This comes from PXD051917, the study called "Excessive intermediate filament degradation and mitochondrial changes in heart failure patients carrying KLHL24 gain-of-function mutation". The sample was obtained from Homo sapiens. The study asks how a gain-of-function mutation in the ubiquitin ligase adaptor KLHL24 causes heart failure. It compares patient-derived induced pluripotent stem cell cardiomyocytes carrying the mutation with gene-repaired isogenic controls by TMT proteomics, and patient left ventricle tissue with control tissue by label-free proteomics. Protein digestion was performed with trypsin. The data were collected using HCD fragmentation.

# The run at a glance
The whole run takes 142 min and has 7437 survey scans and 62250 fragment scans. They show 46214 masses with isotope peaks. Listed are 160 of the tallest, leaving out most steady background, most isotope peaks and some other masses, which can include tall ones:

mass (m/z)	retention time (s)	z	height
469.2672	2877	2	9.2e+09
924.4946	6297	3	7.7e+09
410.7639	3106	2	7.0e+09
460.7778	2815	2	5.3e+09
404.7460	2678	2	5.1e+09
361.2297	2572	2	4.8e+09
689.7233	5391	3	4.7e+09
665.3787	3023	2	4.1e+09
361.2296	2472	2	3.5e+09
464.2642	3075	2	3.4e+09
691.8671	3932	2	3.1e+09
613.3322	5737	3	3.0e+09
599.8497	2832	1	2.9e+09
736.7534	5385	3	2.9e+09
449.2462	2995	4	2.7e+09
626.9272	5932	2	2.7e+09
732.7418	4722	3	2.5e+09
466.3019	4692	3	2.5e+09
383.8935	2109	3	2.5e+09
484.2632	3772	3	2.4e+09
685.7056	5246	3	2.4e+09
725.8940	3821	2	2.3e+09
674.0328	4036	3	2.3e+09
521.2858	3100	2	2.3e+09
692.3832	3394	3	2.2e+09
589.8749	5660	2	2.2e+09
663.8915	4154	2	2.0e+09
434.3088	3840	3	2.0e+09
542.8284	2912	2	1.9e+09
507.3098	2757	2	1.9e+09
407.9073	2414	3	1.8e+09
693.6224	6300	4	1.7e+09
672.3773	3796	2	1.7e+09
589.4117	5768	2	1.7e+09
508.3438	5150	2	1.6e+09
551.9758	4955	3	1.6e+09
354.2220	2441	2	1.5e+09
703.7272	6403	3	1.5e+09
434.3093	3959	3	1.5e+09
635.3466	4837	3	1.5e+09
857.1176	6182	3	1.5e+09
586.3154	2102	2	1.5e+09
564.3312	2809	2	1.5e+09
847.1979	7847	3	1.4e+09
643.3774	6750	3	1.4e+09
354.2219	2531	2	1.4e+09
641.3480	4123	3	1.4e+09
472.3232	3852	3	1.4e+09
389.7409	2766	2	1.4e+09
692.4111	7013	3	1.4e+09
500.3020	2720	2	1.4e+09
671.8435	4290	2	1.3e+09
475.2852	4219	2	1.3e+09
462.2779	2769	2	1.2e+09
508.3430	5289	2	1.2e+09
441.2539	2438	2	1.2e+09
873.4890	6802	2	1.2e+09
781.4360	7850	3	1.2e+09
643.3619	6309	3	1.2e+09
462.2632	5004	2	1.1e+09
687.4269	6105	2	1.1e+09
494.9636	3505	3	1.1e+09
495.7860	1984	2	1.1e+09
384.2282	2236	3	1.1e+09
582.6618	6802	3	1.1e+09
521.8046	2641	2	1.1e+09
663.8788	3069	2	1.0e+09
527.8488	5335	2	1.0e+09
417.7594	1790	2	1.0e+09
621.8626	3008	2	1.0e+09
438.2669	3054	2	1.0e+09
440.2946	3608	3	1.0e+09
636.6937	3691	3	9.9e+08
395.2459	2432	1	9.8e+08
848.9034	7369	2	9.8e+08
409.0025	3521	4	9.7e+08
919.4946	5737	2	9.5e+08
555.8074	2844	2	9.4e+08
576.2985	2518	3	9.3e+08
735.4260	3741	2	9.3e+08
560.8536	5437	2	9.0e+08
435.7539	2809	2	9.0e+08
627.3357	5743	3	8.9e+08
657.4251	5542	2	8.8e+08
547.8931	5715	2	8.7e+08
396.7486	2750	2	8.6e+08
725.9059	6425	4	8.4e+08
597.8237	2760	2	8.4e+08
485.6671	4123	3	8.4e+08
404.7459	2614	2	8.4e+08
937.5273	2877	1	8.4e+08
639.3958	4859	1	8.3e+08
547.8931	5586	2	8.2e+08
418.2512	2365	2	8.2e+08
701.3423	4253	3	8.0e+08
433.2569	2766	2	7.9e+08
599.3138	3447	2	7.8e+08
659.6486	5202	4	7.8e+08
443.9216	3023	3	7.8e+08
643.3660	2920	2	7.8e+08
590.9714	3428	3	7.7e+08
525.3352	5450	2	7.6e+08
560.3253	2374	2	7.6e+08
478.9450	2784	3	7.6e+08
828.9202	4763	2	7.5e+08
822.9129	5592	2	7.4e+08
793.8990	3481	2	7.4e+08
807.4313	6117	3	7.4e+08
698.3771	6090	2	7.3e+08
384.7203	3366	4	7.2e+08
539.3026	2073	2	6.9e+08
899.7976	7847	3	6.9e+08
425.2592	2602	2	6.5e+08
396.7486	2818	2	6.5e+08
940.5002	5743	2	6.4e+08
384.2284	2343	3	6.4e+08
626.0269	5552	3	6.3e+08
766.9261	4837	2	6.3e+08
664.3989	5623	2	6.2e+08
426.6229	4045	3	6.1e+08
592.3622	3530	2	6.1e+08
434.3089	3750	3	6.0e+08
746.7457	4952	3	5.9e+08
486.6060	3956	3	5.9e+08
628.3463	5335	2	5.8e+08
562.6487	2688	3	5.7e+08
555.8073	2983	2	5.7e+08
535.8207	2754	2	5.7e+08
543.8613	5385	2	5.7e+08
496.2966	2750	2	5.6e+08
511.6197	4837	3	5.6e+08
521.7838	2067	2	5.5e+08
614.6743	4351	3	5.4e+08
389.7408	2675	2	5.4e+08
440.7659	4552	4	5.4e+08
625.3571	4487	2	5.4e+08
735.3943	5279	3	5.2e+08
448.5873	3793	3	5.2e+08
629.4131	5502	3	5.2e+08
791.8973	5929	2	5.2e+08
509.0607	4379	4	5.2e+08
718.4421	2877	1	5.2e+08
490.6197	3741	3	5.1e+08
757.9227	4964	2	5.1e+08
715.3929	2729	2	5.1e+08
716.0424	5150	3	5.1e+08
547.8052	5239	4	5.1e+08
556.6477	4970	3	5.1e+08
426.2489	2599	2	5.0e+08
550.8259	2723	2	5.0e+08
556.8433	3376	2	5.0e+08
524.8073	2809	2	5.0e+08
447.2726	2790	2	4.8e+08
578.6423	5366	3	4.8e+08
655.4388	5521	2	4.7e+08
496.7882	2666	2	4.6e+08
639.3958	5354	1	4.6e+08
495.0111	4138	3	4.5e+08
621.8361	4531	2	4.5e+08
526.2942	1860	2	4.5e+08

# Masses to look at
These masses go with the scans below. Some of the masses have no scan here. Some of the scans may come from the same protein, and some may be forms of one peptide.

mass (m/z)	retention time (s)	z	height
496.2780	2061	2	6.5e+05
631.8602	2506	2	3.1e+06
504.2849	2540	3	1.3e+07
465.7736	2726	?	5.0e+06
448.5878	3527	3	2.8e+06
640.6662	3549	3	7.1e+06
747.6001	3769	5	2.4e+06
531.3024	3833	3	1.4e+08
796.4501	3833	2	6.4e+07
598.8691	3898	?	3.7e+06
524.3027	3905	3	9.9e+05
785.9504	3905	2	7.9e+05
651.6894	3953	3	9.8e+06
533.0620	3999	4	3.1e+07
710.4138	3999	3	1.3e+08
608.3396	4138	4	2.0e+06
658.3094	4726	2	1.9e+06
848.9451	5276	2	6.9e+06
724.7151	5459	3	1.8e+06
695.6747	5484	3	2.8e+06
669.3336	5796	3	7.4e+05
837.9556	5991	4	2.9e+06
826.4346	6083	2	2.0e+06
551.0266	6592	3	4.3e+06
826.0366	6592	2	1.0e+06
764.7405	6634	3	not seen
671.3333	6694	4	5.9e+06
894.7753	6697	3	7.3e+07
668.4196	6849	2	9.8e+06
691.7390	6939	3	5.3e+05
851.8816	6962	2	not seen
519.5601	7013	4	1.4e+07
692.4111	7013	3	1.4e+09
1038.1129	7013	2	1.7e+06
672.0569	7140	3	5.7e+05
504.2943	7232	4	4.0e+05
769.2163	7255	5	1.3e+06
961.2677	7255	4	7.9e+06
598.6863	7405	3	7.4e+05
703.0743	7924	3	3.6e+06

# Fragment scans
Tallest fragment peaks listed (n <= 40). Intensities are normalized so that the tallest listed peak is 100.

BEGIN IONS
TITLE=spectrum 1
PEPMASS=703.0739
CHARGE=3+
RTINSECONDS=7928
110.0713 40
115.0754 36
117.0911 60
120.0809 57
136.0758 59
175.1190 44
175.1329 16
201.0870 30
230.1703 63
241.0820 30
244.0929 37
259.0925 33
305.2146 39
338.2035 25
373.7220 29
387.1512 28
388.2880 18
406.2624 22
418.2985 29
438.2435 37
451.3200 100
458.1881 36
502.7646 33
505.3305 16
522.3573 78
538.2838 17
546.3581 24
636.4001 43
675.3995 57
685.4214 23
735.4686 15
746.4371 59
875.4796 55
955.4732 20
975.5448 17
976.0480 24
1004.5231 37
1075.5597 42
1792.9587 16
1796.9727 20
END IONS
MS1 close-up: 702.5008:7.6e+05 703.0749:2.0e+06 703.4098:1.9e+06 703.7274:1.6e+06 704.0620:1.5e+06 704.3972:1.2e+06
ID: (+304.21)-TVTAM(+31.99)DVVYALK(+304.21)R
Posterior probability: 40%
Alternative assignments: n/a
Protein: Histone H4 (H4C1, P62805), if the peptide is right
Marked peaks: 136.0758: imm(Y); 175.1190: y1; 305.2146: whole tag; 406.2624: b1; 505.3305: b2; 955.4732: b6

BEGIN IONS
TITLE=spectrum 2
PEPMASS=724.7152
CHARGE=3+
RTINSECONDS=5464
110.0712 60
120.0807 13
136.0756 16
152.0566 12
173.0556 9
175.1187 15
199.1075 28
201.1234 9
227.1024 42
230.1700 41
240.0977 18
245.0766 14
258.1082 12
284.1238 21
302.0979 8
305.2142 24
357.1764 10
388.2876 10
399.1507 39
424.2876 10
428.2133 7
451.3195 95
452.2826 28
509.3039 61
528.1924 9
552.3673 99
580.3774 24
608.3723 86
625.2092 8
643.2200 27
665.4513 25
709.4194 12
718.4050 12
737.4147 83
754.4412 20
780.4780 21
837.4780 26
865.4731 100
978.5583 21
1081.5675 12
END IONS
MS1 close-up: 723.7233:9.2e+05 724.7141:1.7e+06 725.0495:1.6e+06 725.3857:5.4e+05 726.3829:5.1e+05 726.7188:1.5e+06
ID: (+304.21)-FGVEQPEGDEDLTK(+304.21)
Posterior probability: 99%
Alternative assignments: n/a
Protein: DNA-directed RNA polymerase II subunit RPB1 (POLR2A, P24928)
Marked peaks: 120.0807: imm(F); 173.0556: int(GD); 199.1075: int(PE-CO); 227.1024: int(PE); 240.0977: int(EQ-H2O); 245.0766: int(DE); 258.1082: int(EQ); 284.1238: int(PEG); 302.0979: int(EGD); 305.2142: whole tag; 357.1764: int(VEQ); 399.1507: int(PEGD); 424.2876: a1; 451.3195: y1; 452.2826: b1; 509.3039: b2; 528.1924: int(PEGDE); 552.3673: y2; 580.3774: a3; 608.3723: b3; 643.2200: int(PEGDED); 665.4513: y3; 709.4194: a4; 737.4147: b4; 780.4780: y4; 837.4780: a5; 865.4731: b5; 1081.5675: y7

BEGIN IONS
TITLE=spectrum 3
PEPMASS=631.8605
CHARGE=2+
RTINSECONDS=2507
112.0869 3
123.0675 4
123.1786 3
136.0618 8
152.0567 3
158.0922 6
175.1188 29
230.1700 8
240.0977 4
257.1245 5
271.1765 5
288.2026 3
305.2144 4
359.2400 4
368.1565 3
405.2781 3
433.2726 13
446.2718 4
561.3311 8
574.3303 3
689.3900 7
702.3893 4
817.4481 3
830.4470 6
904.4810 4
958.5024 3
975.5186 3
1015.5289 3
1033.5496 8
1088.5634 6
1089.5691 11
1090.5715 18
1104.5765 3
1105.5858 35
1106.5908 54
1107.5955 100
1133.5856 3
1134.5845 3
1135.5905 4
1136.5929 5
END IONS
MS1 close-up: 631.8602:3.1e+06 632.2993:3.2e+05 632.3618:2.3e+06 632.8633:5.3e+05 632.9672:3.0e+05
ID: (+304.21)-QQQQSALR
Posterior probability: 99%
Alternative assignments: n/a
Protein: Myosin-14 (MYH14, Q7Z406)
Marked peaks: 112.0869: imm(R-NH3); 158.0922: y1-NH3; 175.1188: y1; 271.1765: y2-NH3; 288.2026: y2; 305.2144: whole tag; 359.2400: y3; 405.2781: a1; 433.2726: b1; 446.2718: y4; 561.3311: b2; 574.3303: y5; 689.3900: b3; 702.3893: y6; 817.4481: b4; 830.4470: y7; 904.4810: b5; 975.5186: b6

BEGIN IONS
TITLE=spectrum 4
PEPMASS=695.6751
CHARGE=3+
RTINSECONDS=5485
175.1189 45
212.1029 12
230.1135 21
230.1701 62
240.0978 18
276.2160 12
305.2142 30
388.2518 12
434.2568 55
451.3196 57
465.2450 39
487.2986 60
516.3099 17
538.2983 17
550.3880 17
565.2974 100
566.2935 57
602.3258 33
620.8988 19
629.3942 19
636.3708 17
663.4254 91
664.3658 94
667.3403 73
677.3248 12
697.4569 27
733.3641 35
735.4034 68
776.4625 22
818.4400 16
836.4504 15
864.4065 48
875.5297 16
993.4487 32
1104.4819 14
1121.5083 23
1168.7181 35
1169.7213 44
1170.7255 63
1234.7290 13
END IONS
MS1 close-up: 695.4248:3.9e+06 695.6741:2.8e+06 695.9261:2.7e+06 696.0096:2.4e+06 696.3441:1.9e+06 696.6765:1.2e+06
ID: (+304.21)-EMVATQQEMMDAQLR
Posterior probability: 99%
Alternative assignments: n/a
Protein: NADH dehydrogenase [ubiquinone] 1 beta subcomplex subunit 7 (NDUFB7, P17568)
Marked peaks: 175.1189: y1; 212.1029: int(TQ-H2O); 230.1135: int(TQ); 305.2142: whole tag; 434.2568: b1; 487.2986: y4; 565.2974: b2; 602.3258: y5; 636.3708: a3; 664.3658: b3; 733.3641: y6; 735.4034: b4; 818.4400: b5-H2O; 836.4504: b5; 864.4065: y7; 993.4487: y8; 1104.4819: y9-NH3; 1121.5083: y9

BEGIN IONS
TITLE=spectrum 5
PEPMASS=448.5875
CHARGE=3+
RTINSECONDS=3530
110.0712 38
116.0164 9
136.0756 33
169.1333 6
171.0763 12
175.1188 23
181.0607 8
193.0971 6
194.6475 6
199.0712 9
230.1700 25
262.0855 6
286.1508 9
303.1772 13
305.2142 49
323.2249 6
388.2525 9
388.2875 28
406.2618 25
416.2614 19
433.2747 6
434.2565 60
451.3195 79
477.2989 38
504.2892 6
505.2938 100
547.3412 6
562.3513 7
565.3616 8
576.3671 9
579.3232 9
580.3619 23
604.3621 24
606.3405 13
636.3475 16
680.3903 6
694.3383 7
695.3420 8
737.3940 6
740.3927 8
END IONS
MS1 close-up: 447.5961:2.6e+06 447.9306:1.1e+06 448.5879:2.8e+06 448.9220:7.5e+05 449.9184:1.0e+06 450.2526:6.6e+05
ID: (+304.21)-TAETGYIQR as its M+1 isotope
Posterior probability: 90%
Alternative assignments: n/a
Protein: DNA-directed RNA polymerase II subunit RPB1 (POLR2A, P24928)
Marked peaks: 136.0756: imm(Y); 175.1188: y1; 286.1508: y2-NH3; 303.1772: y2; 305.2142: whole tag; 406.2618: b1; 416.2614: y3; 477.2989: b2; 579.3232: y4; 606.3405: b3; 636.3475: y5; 737.3940: y6

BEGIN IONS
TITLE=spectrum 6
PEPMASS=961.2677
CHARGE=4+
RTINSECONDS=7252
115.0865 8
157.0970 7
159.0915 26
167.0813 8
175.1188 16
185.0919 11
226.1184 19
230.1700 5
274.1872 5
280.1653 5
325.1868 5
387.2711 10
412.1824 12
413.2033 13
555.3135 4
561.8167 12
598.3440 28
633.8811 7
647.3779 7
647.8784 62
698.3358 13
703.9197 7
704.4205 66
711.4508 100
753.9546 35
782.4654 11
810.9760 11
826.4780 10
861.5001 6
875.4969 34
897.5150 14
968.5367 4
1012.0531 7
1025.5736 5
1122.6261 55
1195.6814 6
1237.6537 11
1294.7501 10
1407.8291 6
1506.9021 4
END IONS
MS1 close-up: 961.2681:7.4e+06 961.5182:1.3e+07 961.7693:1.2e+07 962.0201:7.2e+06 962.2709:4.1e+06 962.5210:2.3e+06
ID: (+304.21)-K(+304.21)EEEAVLVGGEWSPSLDGLDPQADPQVLVR
Posterior probability: 99%
Alternative assignments: n/a
Protein: Cell cycle and apoptosis regulator protein 2 (CCAR2, Q8N163)
Marked peaks: 157.0970: int(VG); 159.0915: imm(W); 167.0813: int(SP-H2O); 175.1188: y1; 185.0919: int(SP); 226.1184: int(PQ); 274.1872: y2; 325.1868: int(PQV); 387.2711: y3; 412.1824: int(DPQA); 413.2033: int(PSLD); 561.8167: y10++; 598.3440: b5++; 647.8784: b6++; 704.4205: b7++; 711.4508: y6; 753.9546: b8++; 782.4654: b9++; 810.9760: b10++; 826.4780: y7; 875.4969: b11++; 897.5150: y8; 968.5367: b12++; 1012.0531: b13++; 1025.5736: y9; 1122.6261: y10; 1195.6814: b5; 1237.6537: y11; 1294.7501: b6; 1407.8291: b7; 1506.9021: b8

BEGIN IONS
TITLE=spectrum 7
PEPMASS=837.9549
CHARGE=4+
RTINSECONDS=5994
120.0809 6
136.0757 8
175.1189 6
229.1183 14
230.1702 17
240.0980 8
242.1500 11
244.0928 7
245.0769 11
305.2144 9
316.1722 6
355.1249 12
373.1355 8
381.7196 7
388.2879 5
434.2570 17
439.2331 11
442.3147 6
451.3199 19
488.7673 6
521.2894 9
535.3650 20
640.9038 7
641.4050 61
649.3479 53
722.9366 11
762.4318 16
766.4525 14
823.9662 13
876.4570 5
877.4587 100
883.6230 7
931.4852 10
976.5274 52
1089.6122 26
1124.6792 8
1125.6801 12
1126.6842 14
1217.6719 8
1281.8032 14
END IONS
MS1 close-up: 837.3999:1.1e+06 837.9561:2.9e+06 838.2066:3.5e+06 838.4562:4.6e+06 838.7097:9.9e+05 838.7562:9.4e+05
ID: (+304.21)-ESQIDVLQQDELDSYPDSVK(+304.21)K(+304.21)
Posterior probability: 99%
Alternative assignments: n/a
Protein: Nectin-3 (NECTIN3, Q9NQS3)
Marked peaks: 136.0757: imm(Y); 229.1183: int(ID); 242.1500: int(QI); 244.0928: int(QD); 245.0769: int(DE); 305.2144: whole tag; 355.1249: int(QDE-H2O); 373.1355: int(QDE); 434.2570: b1; 442.3147: y2++; 451.3199: y1; 521.2894: b2; 535.3650: y4++; 641.4050: y6++; 649.3479: b3; 722.9366: y7++; 762.4318: b4; 766.4525: y8++; 823.9662: y9++; 877.4587: b5; 883.6230: y2; 976.5274: b6; 1089.6122: b7; 1217.6719: b8; 1281.8032: y6

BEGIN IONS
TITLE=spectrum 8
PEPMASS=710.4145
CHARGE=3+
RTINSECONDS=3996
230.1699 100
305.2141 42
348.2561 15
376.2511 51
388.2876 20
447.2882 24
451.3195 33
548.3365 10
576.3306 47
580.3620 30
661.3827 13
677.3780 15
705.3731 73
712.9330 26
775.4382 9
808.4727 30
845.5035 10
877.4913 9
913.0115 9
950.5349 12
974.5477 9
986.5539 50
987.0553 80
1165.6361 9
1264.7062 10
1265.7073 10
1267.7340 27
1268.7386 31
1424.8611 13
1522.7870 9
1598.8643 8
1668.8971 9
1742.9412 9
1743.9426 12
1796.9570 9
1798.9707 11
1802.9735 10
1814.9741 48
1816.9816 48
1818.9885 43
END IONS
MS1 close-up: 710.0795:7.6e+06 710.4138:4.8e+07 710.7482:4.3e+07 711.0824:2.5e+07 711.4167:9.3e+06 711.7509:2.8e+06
ID: (+304.21)-AAEEPSK(+304.21)VEEK(+304.21)
Posterior probability: 99%
Alternative assignments: n/a
Protein: Myristoylated alanine-rich C-kinase substrate (MARCKS, P29966)
Marked peaks: 305.2141: whole tag; 348.2561: a1; 376.2511: b1; 447.2882: b2; 451.3195: y1; 548.3365: a3; 576.3306: b3; 580.3620: y2; 661.3827: b7++; 677.3780: a4; 705.3731: b4; 712.9330: y7++; 775.4382: b9++; 808.4727: y4; 845.5035: int(PSK(+304.21)VE); 877.4913: y10++; 974.5477: int(PSK(+304.21)VEE); 1424.8611: y7

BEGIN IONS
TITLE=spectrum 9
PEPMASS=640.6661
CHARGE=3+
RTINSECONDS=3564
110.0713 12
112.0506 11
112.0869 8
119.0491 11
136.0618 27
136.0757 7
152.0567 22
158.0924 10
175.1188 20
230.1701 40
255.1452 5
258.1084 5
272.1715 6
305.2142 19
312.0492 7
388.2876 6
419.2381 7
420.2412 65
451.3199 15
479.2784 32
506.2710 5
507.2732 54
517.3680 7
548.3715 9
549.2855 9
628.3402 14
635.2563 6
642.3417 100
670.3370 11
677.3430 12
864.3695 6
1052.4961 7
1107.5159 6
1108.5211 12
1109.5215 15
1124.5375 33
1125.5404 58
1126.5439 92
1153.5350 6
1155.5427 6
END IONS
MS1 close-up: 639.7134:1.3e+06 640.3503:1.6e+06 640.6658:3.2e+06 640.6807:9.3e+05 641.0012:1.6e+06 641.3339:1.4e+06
ID: unknown

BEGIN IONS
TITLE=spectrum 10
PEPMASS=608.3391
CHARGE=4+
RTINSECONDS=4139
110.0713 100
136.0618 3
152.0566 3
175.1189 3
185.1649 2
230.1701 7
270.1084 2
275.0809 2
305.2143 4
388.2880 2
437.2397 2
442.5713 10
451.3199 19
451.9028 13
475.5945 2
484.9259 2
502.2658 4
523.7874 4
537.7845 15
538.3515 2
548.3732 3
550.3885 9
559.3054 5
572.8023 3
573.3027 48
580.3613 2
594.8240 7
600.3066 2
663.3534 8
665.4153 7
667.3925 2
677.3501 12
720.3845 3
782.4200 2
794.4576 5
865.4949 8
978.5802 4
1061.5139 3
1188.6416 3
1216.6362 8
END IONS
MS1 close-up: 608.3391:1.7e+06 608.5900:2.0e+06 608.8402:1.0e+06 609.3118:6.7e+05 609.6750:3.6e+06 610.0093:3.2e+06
ID: (+304.21)-RNEQNGAAAHVIAEDVK(+304.21)
Posterior probability: 99%
Alternative assignments: n/a
Protein: DNA-directed RNA polymerase II subunit RPB1 (POLR2A, P24928)
Marked peaks: 110.0713: imm(H); 305.2143: whole tag; 451.3199: y1; 451.9028: b10+++; 484.9259: b11+++; 502.2658: b6++; 537.7845: b7++; 550.3885: y2; 573.3027: b8++; 600.3066: b9-NH3++; 665.4153: y3; 677.3501: b10++; 794.4576: y4; 865.4949: y5; 978.5802: y6; 1188.6416: a9; 1216.6362: b9

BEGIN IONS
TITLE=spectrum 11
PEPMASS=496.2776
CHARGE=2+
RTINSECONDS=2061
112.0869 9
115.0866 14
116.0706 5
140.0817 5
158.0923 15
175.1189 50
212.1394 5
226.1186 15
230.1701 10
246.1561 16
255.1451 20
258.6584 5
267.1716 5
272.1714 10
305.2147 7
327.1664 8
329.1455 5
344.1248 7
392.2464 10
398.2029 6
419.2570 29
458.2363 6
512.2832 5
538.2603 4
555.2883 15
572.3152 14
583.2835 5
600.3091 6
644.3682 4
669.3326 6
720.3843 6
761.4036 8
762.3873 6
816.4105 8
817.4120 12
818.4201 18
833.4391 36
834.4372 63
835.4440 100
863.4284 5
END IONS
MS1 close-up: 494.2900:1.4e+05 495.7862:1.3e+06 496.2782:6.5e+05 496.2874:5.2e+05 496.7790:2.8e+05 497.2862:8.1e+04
ID: (+304.21)-SPSGSPR
Posterior probability: 55%
Alternative assignments: n/a
Protein: Serine/arginine-rich splicing factor 7 (SRSF7, Q16629), if the peptide is right
Marked peaks: 112.0869: imm(R-NH3); 158.0923: y1-NH3; 175.1189: y1; 255.1451: y2-NH3; 272.1714: y2; 305.2147: whole tag; 329.1455: int(PSGS); 392.2464: b1; 583.2835: y6-NH3; 600.3091: y6; 720.3843: b5

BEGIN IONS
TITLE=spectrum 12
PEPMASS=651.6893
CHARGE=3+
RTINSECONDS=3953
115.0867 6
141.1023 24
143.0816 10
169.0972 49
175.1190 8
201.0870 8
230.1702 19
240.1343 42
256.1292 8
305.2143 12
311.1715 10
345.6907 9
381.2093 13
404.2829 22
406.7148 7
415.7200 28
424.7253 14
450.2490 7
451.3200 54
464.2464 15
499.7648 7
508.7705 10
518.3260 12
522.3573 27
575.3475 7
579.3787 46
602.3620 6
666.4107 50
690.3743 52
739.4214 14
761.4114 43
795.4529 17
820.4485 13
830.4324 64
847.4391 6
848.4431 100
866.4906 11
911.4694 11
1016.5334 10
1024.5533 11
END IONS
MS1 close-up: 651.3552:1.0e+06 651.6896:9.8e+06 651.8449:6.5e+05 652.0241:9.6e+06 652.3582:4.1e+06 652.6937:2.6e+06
ID: (+304.21)-VNGDASPAAAESGAK(+304.21)
Posterior probability: 99%
Alternative assignments: n/a
Protein: Myristoylated alanine-rich C-kinase substrate (MARCKS, P29966)
Marked peaks: 115.0867: int(AA-CO); 141.1023: int(PA-CO); 143.0816: int(AA); 169.0972: int(PA); 201.0870: int(AE); 240.1343: int(PAA); 256.1292: int(ASP); 305.2143: whole tag; 311.1715: int(PAAA); 404.2829: b1; 451.3200: y1; 518.3260: b2; 522.3573: y2; 575.3475: b3; 579.3787: y3; 666.4107: y4; 690.3743: b4; 761.4114: b5; 795.4529: y5; 820.4485: a6; 830.4324: b6-H2O; 848.4431: b6; 866.4906: y6; 1016.5334: b8

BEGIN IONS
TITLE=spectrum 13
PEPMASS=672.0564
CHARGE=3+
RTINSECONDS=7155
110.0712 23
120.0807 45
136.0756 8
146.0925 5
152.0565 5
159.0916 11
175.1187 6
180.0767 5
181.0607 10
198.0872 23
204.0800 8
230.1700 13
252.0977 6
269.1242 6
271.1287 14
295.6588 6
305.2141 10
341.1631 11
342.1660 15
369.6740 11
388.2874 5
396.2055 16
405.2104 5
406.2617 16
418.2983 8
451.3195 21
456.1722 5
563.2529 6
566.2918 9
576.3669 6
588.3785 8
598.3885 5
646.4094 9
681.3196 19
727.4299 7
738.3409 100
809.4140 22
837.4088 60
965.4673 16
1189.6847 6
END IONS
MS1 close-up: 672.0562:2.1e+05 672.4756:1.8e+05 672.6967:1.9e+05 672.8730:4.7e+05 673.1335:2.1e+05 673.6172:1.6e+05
ID: (+304.21)-LLDIAC(+57.02)WIHHK(+304.21)
Posterior probability: 90%
Alternative assignments: n/a
Protein: Cathepsin D (CTSD, P07339)
Marked peaks: 110.0712: imm(H); 159.0916: imm(W); 305.2141: whole tag; 418.2983: b1; 451.3195: y1; 588.3785: y2; 646.4094: b3

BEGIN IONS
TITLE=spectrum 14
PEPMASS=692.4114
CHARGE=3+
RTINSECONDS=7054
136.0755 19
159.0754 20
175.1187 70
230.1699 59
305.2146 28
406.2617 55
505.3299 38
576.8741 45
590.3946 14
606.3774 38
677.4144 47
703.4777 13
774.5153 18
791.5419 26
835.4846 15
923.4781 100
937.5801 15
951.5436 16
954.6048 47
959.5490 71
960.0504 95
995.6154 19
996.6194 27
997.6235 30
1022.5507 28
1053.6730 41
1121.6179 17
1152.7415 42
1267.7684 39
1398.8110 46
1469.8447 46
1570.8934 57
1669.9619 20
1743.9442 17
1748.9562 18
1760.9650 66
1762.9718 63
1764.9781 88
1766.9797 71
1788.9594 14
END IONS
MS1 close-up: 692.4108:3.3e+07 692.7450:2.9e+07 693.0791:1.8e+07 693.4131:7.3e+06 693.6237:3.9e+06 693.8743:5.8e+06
ID: (+304.21)-TVTAMDVVYALK(+304.21)R
Posterior probability: 99%
Alternative assignments: n/a
Protein: Histone H4 (H4C1, P62805)
Marked peaks: 136.0755: imm(Y); 175.1187: y1; 305.2146: whole tag; 406.2617: b1; 505.3299: b2; 576.8741: y7++; 590.3946: y2-NH3; 606.3774: b3; 677.4144: b4; 703.4777: y3-NH3; 774.5153: y4-NH3; 791.5419: y4; 835.4846: y12++; 923.4781: b6; 937.5801: y5-NH3; 954.6048: y5; 1022.5507: b7; 1053.6730: y6; 1121.6179: b8; 1152.7415: y7; 1267.7684: y8; 1398.8110: y9; 1469.8447: y10; 1570.8934: y11; 1669.9619: y12

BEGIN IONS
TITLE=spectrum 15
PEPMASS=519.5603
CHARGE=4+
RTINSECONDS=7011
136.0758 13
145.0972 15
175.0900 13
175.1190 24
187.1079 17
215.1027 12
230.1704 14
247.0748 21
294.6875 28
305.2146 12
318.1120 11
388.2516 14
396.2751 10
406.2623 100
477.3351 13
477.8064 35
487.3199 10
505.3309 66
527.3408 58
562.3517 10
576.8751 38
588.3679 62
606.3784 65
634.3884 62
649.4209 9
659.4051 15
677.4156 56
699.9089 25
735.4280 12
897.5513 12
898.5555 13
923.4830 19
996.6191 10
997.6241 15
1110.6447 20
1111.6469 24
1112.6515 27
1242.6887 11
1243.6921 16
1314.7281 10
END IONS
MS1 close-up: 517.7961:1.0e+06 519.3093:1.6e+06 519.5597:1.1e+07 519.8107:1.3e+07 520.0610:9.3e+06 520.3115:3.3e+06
Same neutral mass as scan 14, in a different charge state. Recurring here: scan 14's b1, b2, b3, b4, b6, y1 and y7++.
ID: (+304.21)-TVTAMDVVYALK(+304.21)R
Posterior probability: 99%
Alternative assignments: n/a
Protein: Histone H4 (H4C1, P62805)
Marked peaks: 136.0758: imm(Y); 175.1190: y1; 187.1079: int(DV-CO); 215.1027: int(DV); 247.0748: int(MD); 305.2146: whole tag; 318.1120: int(AMD); 396.2751: y4++; 406.2623: b1; 477.3351: a2; 477.8064: y5++; 487.3199: b2-H2O; 505.3309: b2; 527.3408: y6++; 576.8751: y7++; 588.3679: b3-H2O; 606.3784: b3; 634.3884: y8++; 649.4209: a4; 659.4051: b4-H2O; 677.4156: b4; 699.9089: y9++; 735.4280: y10++; 923.4830: b6

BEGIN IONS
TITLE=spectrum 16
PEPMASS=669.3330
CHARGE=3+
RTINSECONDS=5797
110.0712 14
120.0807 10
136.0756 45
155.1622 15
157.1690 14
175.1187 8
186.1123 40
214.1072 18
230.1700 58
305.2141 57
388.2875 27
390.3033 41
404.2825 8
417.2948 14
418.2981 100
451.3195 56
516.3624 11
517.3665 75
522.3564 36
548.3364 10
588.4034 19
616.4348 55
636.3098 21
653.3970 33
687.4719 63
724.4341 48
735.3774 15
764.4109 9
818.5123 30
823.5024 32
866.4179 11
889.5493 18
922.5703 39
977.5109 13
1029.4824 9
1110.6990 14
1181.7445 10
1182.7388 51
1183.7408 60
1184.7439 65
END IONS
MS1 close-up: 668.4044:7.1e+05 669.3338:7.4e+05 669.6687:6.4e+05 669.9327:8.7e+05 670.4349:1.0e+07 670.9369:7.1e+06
ID: (+304.21)-IDK(+100.02)TDYMVGSYGPR
Posterior probability: 40%
Alternative assignments: n/a
Protein: Rho GDP-dissociation inhibitor 1 (ARHGDIA, P52565), if the peptide is right
Marked peaks: 136.0756: imm(Y); 175.1187: y1; 305.2141: whole tag; 390.3033: a1; 418.2981: b1; 636.3098: y6; 735.3774: y7; 866.4179: y8; 977.5109: b5; 1029.4824: y9

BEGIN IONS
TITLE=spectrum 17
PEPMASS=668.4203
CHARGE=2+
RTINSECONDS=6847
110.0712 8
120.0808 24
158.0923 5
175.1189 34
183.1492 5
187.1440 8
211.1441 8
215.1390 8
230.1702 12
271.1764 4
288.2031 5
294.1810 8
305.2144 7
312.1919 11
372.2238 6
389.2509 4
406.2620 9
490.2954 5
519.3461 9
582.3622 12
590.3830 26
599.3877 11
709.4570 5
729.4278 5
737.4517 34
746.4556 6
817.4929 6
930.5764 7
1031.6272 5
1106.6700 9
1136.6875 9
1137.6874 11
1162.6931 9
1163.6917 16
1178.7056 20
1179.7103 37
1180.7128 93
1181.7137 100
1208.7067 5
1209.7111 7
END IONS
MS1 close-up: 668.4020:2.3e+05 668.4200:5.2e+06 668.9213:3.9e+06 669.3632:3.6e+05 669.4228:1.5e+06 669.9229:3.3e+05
ID: (+304.21)-TLAFPLTIR
Posterior probability: 99%
Alternative assignments: n/a
Protein: Endothelial protein C receptor (PROCR, Q9UNN8)
Marked peaks: 120.0808: imm(F); 158.0923: y1-NH3; 175.1189: y1; 271.1764: y2-NH3; 288.2031: y2; 294.1810: int(PLT-H2O); 305.2144: whole tag; 312.1919: int(PLT); 372.2238: y3-NH3; 389.2509: y3; 406.2620: b1; 519.3461: b2; 582.3622: y5-NH3; 590.3830: b3; 599.3877: y5; 709.4570: a4; 729.4278: y6-NH3; 737.4517: b4; 746.4556: y6; 817.4929: y7; 930.5764: y8

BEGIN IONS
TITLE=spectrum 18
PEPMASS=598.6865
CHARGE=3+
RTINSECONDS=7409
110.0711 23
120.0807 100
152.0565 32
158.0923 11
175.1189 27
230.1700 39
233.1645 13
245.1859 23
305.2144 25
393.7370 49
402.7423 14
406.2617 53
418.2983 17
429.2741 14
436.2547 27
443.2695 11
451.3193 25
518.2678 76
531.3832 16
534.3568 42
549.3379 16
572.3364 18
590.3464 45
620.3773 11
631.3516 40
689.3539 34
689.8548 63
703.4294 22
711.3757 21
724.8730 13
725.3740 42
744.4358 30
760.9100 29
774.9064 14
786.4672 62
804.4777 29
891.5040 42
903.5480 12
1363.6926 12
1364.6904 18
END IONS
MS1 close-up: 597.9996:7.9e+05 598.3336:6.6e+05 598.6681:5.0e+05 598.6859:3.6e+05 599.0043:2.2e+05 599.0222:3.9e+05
ID: (+304.21)-TPSLTVFLLGQSAR
Posterior probability: 99%
Alternative assignments: n/a
Protein: DNA-directed RNA polymerase II subunit RPB1 (POLR2A, P24928)
Marked peaks: 120.0807: imm(F); 158.0923: y1-NH3; 175.1189: y1; 305.2144: whole tag; 406.2617: b1; 518.2678: y5; 572.3364: b3-H2O; 590.3464: b3; 631.3516: y6; 703.4294: b4; 744.4358: y7; 786.4672: b5-H2O; 804.4777: b5; 891.5040: y8; 903.5480: b6

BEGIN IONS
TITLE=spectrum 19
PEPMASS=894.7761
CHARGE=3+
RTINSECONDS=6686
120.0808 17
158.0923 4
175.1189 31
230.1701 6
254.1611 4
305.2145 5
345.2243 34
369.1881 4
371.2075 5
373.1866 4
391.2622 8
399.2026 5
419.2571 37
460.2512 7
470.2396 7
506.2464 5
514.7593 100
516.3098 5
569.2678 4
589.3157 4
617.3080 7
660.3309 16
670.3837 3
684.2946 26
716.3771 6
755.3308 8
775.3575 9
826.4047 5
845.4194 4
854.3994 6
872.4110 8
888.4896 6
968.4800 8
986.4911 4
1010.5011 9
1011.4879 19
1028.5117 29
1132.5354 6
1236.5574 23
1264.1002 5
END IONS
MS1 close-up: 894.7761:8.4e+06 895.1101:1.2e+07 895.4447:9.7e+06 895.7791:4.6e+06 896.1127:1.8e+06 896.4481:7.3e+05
ID: (+304.21)-NPPGFAFVEFEDPRDAEDAVR
Posterior probability: 99%
Alternative assignments: n/a
Protein: Serine/arginine-rich splicing factor 7 (SRSF7, Q16629)
Marked peaks: 120.0808: imm(F); 158.0923: y1-NH3; 175.1189: y1; 254.1611: int(PR); 305.2145: whole tag; 345.2243: y3; 369.1881: int(DPR); 373.1866: int(PGFA); 391.2622: a1; 399.2026: int(PPGF); 419.2571: b1; 460.2512: y4; 470.2396: int(PPGFA); 506.2464: y9-NH3++; 514.7593: y9++; 516.3098: b2; 569.2678: int(PRDAE); 617.3080: int(PPGFAF); 660.3309: y6; 670.3837: b4; 684.2946: int(PRDAED); 775.3575: y7; 888.4896: b6; 1010.5011: y9-H2O; 1011.4879: y9-NH3; 1028.5117: y9; 1132.5354: y20++

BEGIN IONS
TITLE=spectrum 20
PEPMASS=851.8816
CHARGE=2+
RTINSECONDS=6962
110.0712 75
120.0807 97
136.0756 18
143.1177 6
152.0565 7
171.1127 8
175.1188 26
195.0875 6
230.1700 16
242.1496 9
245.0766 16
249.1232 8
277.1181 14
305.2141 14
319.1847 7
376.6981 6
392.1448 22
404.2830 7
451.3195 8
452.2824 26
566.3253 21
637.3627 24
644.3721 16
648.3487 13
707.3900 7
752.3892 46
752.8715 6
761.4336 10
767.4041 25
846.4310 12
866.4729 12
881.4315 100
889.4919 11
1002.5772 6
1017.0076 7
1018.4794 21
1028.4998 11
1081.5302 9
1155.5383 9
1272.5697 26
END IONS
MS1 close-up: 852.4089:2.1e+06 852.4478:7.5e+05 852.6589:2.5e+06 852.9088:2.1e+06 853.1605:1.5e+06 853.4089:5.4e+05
ID: no confident match
Part of the spectrum fits: (+304.21)-FWEVISDEHGIDPTGTYHGDSDLQLDR [z=4] - 175.1188: y1; 644.3721: y5; 767.4041: b3; 846.4310: y7; 866.4729: b4; 1018.4794: y9; 1155.5383: y10

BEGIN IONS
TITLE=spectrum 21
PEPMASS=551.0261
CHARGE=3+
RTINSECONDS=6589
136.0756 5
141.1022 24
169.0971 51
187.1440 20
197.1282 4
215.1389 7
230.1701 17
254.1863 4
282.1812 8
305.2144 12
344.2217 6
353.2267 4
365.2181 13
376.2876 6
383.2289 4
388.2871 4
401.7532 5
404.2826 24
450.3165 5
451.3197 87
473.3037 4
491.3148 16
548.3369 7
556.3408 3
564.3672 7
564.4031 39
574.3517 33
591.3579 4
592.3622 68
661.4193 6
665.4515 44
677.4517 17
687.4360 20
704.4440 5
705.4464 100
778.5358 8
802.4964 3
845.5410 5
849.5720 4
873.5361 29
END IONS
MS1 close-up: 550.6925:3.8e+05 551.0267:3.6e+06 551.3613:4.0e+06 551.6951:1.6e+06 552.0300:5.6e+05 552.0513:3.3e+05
ID: (+304.21)-VSTLPAITLK(+304.21)
Posterior probability: 99%
Alternative assignments: n/a
Protein: Cathepsin D (CTSD, P07339)
Marked peaks: 141.1022: int(PA-CO); 169.0971: int(PA); 187.1440: int(TL-CO); 197.1282: int(TL-H2O); 215.1389: int(TL); 282.1812: int(LPA); 305.2144: whole tag; 376.2876: a1; 383.2289: int(TLPA); 404.2826: b1; 451.3197: y1; 473.3037: b2-H2O; 491.3148: b2; 564.3672: a3; 564.4031: y2; 574.3517: b3-H2O; 592.3622: b3; 665.4515: y3; 677.4517: a4; 687.4360: b4-H2O; 705.4464: b4; 778.5358: y4; 802.4964: b5; 845.5410: a6; 849.5720: y5; 873.5361: b6

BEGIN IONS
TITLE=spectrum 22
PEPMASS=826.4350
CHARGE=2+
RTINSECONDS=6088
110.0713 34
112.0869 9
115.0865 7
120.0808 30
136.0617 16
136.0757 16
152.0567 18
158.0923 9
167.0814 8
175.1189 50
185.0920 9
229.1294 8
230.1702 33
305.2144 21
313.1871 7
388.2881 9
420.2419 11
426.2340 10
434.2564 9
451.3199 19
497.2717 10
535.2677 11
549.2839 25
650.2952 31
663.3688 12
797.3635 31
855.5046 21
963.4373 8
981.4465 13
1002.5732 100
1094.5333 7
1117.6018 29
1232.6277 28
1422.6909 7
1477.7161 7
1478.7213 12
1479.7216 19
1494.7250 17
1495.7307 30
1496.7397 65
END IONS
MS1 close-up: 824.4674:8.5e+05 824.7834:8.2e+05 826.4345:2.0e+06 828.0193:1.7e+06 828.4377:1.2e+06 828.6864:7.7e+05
ID: (+304.21)-DDDFPSLQAIAR
Posterior probability: 99%
Alternative assignments: n/a
Protein: E3 ubiquitin-protein ligase ZNF598 (ZNF598, Q86UK7)
Marked peaks: 112.0869: imm(R-NH3); 120.0808: imm(F); 158.0923: y1-NH3; 167.0814: int(PS-H2O); 175.1189: y1; 185.0920: int(PS); 229.1294: y2-NH3; 305.2144: whole tag; 313.1871: int(LQA); 420.2419: b1; 426.2340: int(PSLQ); 497.2717: int(PSLQA); 535.2677: b2; 650.2952: b3; 797.3635: b4; 855.5046: y8; 963.4373: b6-H2O; 981.4465: b6; 1002.5732: y9; 1094.5333: b7; 1117.6018: y10; 1232.6277: y11

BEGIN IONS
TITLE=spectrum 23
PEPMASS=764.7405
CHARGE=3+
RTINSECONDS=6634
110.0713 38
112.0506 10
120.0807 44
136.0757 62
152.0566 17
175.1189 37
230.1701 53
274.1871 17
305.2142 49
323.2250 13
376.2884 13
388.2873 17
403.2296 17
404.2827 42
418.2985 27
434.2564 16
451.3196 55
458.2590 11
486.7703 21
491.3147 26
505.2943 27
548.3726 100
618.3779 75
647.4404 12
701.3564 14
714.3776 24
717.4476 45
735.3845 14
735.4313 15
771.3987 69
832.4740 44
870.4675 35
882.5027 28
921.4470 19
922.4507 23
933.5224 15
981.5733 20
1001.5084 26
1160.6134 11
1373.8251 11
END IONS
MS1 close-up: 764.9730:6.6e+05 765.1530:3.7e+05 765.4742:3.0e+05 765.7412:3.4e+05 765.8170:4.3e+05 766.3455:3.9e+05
ID: (+304.21)-EAIVDTGTSLMVGPVDEVR
Posterior probability: 99%
Alternative assignments: n/a
Protein: Cathepsin D (CTSD, P07339)
Marked peaks: 175.1189: y1; 274.1871: y2; 305.2142: whole tag; 403.2296: y3; 434.2564: b1; 505.2943: b2; 618.3779: b3; 714.3776: y6; 717.4476: b4; 771.3987: y7; 832.4740: b5; 870.4675: y8; 933.5224: b6; 1001.5084: y9; 1160.6134: b9-H2O

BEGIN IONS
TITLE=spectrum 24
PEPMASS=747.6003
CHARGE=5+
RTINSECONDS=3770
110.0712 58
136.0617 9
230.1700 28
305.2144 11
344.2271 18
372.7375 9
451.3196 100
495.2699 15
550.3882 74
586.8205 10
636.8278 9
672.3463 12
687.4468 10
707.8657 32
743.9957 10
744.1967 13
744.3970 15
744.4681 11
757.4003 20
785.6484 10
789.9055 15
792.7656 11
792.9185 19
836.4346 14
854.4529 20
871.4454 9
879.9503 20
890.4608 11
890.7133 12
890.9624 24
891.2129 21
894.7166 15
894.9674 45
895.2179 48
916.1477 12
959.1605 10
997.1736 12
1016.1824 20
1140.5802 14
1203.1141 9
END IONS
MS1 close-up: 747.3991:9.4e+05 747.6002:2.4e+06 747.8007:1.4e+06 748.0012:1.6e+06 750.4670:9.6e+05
ID: (+304.21)-GEAAAERPGEAAVASSPSK(+304.21)AN(+0.98)GQENGHVK(+304.21) as its M+1 isotope
Posterior probability: 65%
Alternative assignments: (+304.21)-GEAAAERPGEAAVASSPSK(+304.21)ANGQEN(+0.98)GHVK(+304.21) as its M+1 isotope [25%]
Protein: Myristoylated alanine-rich C-kinase substrate (MARCKS, P29966)
Marked peaks (top candidate): 110.0712: imm(H); 305.2144: whole tag; 344.2271: y3++; 372.7375: y4++; 451.3196: y1; 495.2699: b7++; 550.3882: y2; 586.8205: y8++; 636.8278: b10++; 672.3463: b11++; 687.4468: y3; 707.8657: b12++; 743.9957: p-NH3^5; 744.1967: p-NH3^5 isotope; 744.3970: p-NH3^5 2nd isotope; 744.4681: y4; 757.4003: b13++; 792.9185: b14++; 836.4346: b15++; 854.4529: b21+++; 871.4454: b16-NH3++; 879.9503: b16++; 916.1477: b23+++; 959.1605: b24+++; 997.1736: b25+++; 1016.1824: b26+++

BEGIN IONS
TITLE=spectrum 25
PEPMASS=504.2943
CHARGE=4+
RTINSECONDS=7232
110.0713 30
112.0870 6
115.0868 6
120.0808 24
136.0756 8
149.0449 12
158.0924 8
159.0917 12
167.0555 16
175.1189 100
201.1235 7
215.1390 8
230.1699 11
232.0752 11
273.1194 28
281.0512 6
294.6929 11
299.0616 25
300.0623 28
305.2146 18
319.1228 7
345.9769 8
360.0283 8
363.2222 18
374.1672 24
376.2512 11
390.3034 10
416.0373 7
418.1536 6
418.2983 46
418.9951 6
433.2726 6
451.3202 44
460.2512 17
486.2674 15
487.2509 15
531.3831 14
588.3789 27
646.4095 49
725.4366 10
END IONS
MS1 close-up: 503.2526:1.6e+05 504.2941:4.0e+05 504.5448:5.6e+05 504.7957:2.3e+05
The same neutral mass as scan 13, at another charge. Shared peaks include that scan's b1, b3, y1 and y2.
ID: (+304.21)-LLDIAC(+57.02)WIHHK(+304.21)
Posterior probability: 99%
Alternative assignments: n/a
Protein: Cathepsin D (CTSD, P07339)
Marked peaks: 110.0713: imm(H); 159.0917: imm(W); 294.6929: y2++; 305.2146: whole tag; 363.2222: y3++; 390.3034: a1; 418.1536: int(AC(+57.02)W); 418.2983: b1; 451.3202: y1; 531.3831: b2; 588.3789: y2; 646.4095: b3; 725.4366: y3

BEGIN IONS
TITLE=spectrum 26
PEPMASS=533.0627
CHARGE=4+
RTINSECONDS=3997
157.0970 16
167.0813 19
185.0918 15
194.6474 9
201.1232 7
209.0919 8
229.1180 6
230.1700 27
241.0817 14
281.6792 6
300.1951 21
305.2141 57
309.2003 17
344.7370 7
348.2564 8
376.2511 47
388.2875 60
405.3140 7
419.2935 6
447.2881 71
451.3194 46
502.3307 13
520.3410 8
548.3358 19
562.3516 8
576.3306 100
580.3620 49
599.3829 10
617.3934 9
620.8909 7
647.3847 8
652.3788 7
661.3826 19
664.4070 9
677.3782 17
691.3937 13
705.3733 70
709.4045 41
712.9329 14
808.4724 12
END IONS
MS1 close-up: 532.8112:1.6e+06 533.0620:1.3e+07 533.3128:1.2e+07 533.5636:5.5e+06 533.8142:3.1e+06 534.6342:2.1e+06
The same neutral mass as scan 8, in a different charge state and at about the same time. The peaks in common include that scan's b2, b3, b4, b7++, y1, y2, y4 and y7++.
ID: (+304.21)-AAEEPSK(+304.21)VEEK(+304.21)
Posterior probability: 99%
Alternative assignments: n/a
Protein: Myristoylated alanine-rich C-kinase substrate (MARCKS, P29966)
Marked peaks: 157.0970: int(PS-CO); 167.0813: int(PS-H2O); 185.0918: int(PS); 201.1232: int(VE-CO); 229.1180: int(VE); 281.6792: y2-H2O++; 305.2141: whole tag; 348.2564: a1; 376.2511: b1; 419.2935: a2; 447.2881: b2; 451.3194: y1; 502.3307: int(SK(+304.21)-H2O); 520.3410: int(SK(+304.21)); 548.3358: a3; 562.3516: y2-H2O; 576.3306: b3; 580.3620: y2; 599.3829: int(PSK(+304.21)-H2O); 617.3934: int(PSK(+304.21)); 620.8909: y5++; 652.3788: b7-H2O++; 661.3826: b7++; 664.4070: y6++; 677.3782: a4; 691.3937: y3-H2O; 705.3733: b4; 709.4045: y3; 712.9329: y7++; 808.4724: y4

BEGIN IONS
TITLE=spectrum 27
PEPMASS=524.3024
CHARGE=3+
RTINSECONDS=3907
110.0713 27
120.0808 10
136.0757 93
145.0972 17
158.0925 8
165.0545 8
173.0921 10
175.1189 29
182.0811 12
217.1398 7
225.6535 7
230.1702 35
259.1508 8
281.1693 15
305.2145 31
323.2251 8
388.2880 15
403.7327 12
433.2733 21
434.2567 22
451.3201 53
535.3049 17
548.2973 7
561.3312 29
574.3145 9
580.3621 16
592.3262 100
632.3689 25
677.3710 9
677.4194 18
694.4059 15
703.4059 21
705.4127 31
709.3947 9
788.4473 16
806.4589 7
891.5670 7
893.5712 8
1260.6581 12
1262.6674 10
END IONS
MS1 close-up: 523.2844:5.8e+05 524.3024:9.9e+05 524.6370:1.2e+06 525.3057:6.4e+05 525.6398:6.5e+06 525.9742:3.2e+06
ID: (+304.21)-ETGITANEK(+304.21)
Posterior probability: 99%
Alternative assignments: n/a
Protein: N(6)-adenosine-methyltransferase non-catalytic subunit METTL14 (METTL14, Q9HCE5)
Marked peaks: 305.2145: whole tag; 434.2567: b1; 451.3201: y1; 535.3049: b2; 574.3145: b3-H2O; 580.3621: y2; 592.3262: b3; 677.4194: a4; 694.4059: y3; 705.4127: b4; 788.4473: b5-H2O; 806.4589: b5

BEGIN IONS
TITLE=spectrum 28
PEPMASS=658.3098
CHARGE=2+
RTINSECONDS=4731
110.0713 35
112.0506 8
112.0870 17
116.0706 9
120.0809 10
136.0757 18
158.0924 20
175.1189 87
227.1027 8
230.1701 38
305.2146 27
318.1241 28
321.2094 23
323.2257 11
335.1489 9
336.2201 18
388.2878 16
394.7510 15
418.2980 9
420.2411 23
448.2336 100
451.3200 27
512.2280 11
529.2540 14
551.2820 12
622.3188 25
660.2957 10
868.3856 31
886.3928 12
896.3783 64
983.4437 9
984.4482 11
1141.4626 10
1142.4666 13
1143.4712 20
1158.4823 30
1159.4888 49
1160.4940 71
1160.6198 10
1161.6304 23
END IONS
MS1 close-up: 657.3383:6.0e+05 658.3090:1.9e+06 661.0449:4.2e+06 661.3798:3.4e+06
ID: (+304.21)-DMAMDLC(+57.02)R
Posterior probability: 99%
Alternative assignments: n/a
Protein: Multifunctional procollagen lysine hydroxylase and glycosyltransferase LH3 (PLOD3, O60568)
Marked peaks: 112.0870: imm(R-NH3); 158.0924: y1-NH3; 175.1189: y1; 305.2146: whole tag; 318.1241: y2-NH3; 335.1489: y2; 420.2411: b1; 448.2336: y3; 551.2820: b2; 622.3188: b3; 868.3856: b5; 896.3783: y7
Further peaks fit a co-eluting peptide: (+304.21)-RVLDAEPPEMPPC(+57.02)R [z=3] - 529.2540: y4; 660.2957: y5; 886.3928: y7; 983.4437: y8

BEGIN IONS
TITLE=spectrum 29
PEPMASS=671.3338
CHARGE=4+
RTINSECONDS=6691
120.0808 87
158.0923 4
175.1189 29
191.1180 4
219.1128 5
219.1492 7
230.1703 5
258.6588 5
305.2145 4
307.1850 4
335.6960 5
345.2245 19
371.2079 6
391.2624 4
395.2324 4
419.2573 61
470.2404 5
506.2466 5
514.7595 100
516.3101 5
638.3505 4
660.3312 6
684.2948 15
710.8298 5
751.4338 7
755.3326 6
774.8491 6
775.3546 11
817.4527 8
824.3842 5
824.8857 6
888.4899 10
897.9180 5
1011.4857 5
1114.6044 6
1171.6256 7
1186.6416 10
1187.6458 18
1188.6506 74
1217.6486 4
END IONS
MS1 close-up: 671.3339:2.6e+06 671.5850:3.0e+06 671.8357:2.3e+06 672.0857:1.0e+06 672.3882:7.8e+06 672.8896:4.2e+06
Same neutral mass as scan 19, in a different charge state and at about the same time. Recurring here: scan 19's b1, b2, b6, y1, y3, y6, y7 and y9++.
ID: (+304.21)-NPPGFAFVEFEDPRDAEDAVR
Posterior probability: 99%
Alternative assignments: n/a
Protein: Serine/arginine-rich splicing factor 7 (SRSF7, Q16629)
Marked peaks: 120.0808: imm(F); 158.0923: y1-NH3; 175.1189: y1; 191.1180: int(FA-CO); 219.1128: int(FA); 305.2145: whole tag; 345.2245: y3; 391.2624: a1; 419.2573: b1; 470.2404: int(PPGFA); 506.2466: y9-NH3++; 514.7595: y9++; 516.3101: b2; 660.3312: y6; 684.2948: int(PRDAED); 774.8491: y13++; 775.3546: y7; 817.4527: b5; 824.3842: y14++; 824.8857: y14++ isotope; 888.4899: b6; 897.9180: y15++; 1011.4857: y9-NH3

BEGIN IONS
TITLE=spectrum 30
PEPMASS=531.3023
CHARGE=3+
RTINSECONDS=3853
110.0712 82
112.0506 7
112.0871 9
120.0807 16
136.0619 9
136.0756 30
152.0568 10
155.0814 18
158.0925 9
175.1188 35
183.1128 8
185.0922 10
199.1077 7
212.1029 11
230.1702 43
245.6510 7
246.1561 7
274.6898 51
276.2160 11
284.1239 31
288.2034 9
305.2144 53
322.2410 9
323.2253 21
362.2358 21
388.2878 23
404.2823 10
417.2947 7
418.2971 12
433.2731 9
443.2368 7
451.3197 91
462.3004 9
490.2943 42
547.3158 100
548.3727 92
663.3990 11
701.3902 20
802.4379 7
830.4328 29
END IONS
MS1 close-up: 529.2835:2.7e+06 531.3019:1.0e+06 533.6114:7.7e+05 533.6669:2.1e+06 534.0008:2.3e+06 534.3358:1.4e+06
ID: (+304.21)-GQGPGEVDPK(+304.21)
Posterior probability: 99%
Alternative assignments: n/a
Protein: NADH dehydrogenase [ubiquinone] 1 beta subcomplex subunit 7 (NDUFB7, P17568)
Marked peaks: 155.0814: int(GP); 212.1029: int(GPG); 274.6898: y2++; 284.1239: int(PGE); 305.2144: whole tag; 362.2358: b1; 451.3197: y1; 462.3004: a2; 490.2943: b2; 547.3158: b3; 548.3727: y2; 663.3990: y3; 701.3902: b5; 802.4379: a6; 830.4328: b6

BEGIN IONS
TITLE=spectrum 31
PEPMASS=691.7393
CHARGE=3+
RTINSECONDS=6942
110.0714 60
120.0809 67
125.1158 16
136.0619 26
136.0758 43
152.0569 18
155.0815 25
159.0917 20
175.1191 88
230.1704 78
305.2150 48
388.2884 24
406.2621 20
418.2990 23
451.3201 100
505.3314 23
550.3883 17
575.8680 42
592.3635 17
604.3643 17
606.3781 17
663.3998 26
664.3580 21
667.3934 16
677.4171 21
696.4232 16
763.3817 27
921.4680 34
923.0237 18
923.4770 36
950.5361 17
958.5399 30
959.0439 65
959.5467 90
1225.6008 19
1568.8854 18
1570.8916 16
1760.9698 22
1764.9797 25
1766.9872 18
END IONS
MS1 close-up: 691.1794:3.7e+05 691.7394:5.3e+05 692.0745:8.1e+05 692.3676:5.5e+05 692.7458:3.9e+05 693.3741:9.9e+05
Against scan 15, this peptide measures about 2.02 Da lighter. Recurring here: that scan's b1, b2, b3, b4 and y1. Moved by the same mass: scan 15's b6 to 921.4680.
ID: (+304.21)-TVTAM(+15.99)D(-18.01)VVYALK(+304.21)R
Posterior probability: 90%
Alternative assignments: n/a
Protein: Histone H4 (H4C1, P62805)
Marked peaks: 136.0758: imm(Y); 175.1191: y1; 305.2150: whole tag; 406.2621: b1; 505.3314: b2; 606.3781: b3; 677.4171: b4; 921.4680: b6; 1568.8854: y11

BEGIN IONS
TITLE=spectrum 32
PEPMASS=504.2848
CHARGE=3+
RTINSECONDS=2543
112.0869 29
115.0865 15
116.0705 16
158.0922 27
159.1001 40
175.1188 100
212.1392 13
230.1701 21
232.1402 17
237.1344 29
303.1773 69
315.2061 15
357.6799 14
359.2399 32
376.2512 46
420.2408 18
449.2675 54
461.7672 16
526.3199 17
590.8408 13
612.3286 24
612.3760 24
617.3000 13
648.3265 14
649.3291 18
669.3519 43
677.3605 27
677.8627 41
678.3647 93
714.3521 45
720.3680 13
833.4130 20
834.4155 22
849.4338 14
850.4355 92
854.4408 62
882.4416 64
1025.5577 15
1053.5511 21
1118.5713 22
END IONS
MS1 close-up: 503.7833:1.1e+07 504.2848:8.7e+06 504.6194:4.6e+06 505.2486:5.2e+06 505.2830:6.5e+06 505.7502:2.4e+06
ID: (+304.21)-APRPAPGGAEQR
Posterior probability: 99%
Alternative assignments: n/a
Protein: Endonuclease domain-containing 1 protein (ENDOD1, O94919)
Marked peaks: 112.0869: imm(R-NH3); 158.0922: y1-NH3; 175.1188: y1; 303.1773: y2; 315.2061: b3++; 357.6799: y7++; 376.2512: b1; 612.3760: b3-NH3; 617.3000: y6; 714.3521: y7; 882.4416: y9; 1118.5713: y11-NH3

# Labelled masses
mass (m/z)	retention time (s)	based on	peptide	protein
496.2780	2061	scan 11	(+304.21)-SPSGSPR (uncertain)	SRSF7, if the peptide is right
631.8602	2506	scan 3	(+304.21)-QQQQSALR	MYH14
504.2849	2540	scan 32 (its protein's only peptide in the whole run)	(+304.21)-APRPAPGGAEQR	ENDOD1 (rests on one peptide)
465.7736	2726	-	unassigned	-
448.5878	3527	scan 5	(+304.21)-TAETGYIQR as its M+1 isotope	POLR2A
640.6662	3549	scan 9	unassigned	-
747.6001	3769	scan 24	(+304.21)-GEAAAERPGEAAVASSPSK(+304.21)AN(+0.98)GQENGHVK(+304.21) as its M+1 isotope (uncertain)	MARCKS
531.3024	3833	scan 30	(+304.21)-GQGPGEVDPK(+304.21)	NDUFB7
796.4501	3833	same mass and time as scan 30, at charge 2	(+304.21)-GQGPGEVDPK(+304.21)	NDUFB7
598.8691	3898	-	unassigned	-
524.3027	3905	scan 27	(+304.21)-ETGITANEK(+304.21)	METTL14
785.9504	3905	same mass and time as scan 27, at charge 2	(+304.21)-ETGITANEK(+304.21)	METTL14
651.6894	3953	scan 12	(+304.21)-VNGDASPAAAESGAK(+304.21)	MARCKS
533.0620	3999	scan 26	(+304.21)-AAEEPSK(+304.21)VEEK(+304.21)	MARCKS
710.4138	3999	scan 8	(+304.21)-AAEEPSK(+304.21)VEEK(+304.21)	MARCKS
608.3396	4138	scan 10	(+304.21)-RNEQNGAAAHVIAEDVK(+304.21)	POLR2A
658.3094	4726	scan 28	(+304.21)-DMAMDLC(+57.02)R	PLOD3
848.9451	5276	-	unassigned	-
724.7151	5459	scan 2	(+304.21)-FGVEQPEGDEDLTK(+304.21)	POLR2A
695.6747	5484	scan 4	(+304.21)-EMVATQQEMMDAQLR	NDUFB7
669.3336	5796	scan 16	(+304.21)-IDK(+100.02)TDYMVGSYGPR (only a guess)	ARHGDIA, if the peptide is right
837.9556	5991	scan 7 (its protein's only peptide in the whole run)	(+304.21)-ESQIDVLQQDELDSYPDSVK(+304.21)K(+304.21)	NECTIN3 (rests on one peptide)
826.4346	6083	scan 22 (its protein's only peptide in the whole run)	(+304.21)-DDDFPSLQAIAR	ZNF598 (rests on one peptide)
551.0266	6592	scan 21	(+304.21)-VSTLPAITLK(+304.21)	CTSD
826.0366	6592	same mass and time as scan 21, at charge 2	(+304.21)-VSTLPAITLK(+304.21)	CTSD
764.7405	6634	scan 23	(+304.21)-EAIVDTGTSLMVGPVDEVR	CTSD
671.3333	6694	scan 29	(+304.21)-NPPGFAFVEFEDPRDAEDAVR	SRSF7
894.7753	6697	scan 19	(+304.21)-NPPGFAFVEFEDPRDAEDAVR	SRSF7
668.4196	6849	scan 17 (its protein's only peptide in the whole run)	(+304.21)-TLAFPLTIR	PROCR (rests on one peptide)
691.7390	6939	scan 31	(+304.21)-TVTAM(+15.99)D(-18.01)VVYALK(+304.21)R	H4C1
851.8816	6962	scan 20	unassigned	-
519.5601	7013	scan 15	(+304.21)-TVTAMDVVYALK(+304.21)R	H4C1
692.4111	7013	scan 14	(+304.21)-TVTAMDVVYALK(+304.21)R	H4C1
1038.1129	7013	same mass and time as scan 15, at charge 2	(+304.21)-TVTAMDVVYALK(+304.21)R	H4C1
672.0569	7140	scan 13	(+304.21)-LLDIAC(+57.02)WIHHK(+304.21)	CTSD
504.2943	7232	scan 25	(+304.21)-LLDIAC(+57.02)WIHHK(+304.21)	CTSD
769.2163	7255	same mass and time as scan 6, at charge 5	(+304.21)-K(+304.21)EEEAVLVGGEWSPSLDGLDPQADPQVLVR	CCAR2
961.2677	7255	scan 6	(+304.21)-K(+304.21)EEEAVLVGGEWSPSLDGLDPQADPQVLVR	CCAR2
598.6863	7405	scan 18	(+304.21)-TPSLTVFLLGQSAR	POLR2A
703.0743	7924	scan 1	(+304.21)-TVTAM(+31.99)DVVYALK(+304.21)R (only a guess)	H4C1, if the peptide is right

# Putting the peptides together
- Scans 2, 5, 10 and 18: 4 peptides of DNA-directed RNA polymerase II subunit RPB1 (POLR2A, P24928). These scans cover residues 164-177, 292-308, 854-862 and 1136-1149 of its 1970 residues.
- Scans 4 and 30: 2 peptides of NADH dehydrogenase [ubiquinone] 1 beta subcomplex subunit 7 (NDUFB7, P17568). These scans cover residues 38-52 and 125-134 of its 137 residues.
- Scans 8, 12, 24 and 26: 3 peptides of Myristoylated alanine-rich C-kinase substrate (MARCKS, P29966). These scans cover residues 12-55 and 257-267 of its 332 residues.
- Scans 13, 21, 23 and 25: 3 peptides of Cathepsin D (CTSD, P07339). These scans cover residues 112-122, 291-309 and 332-341 of its 412 residues.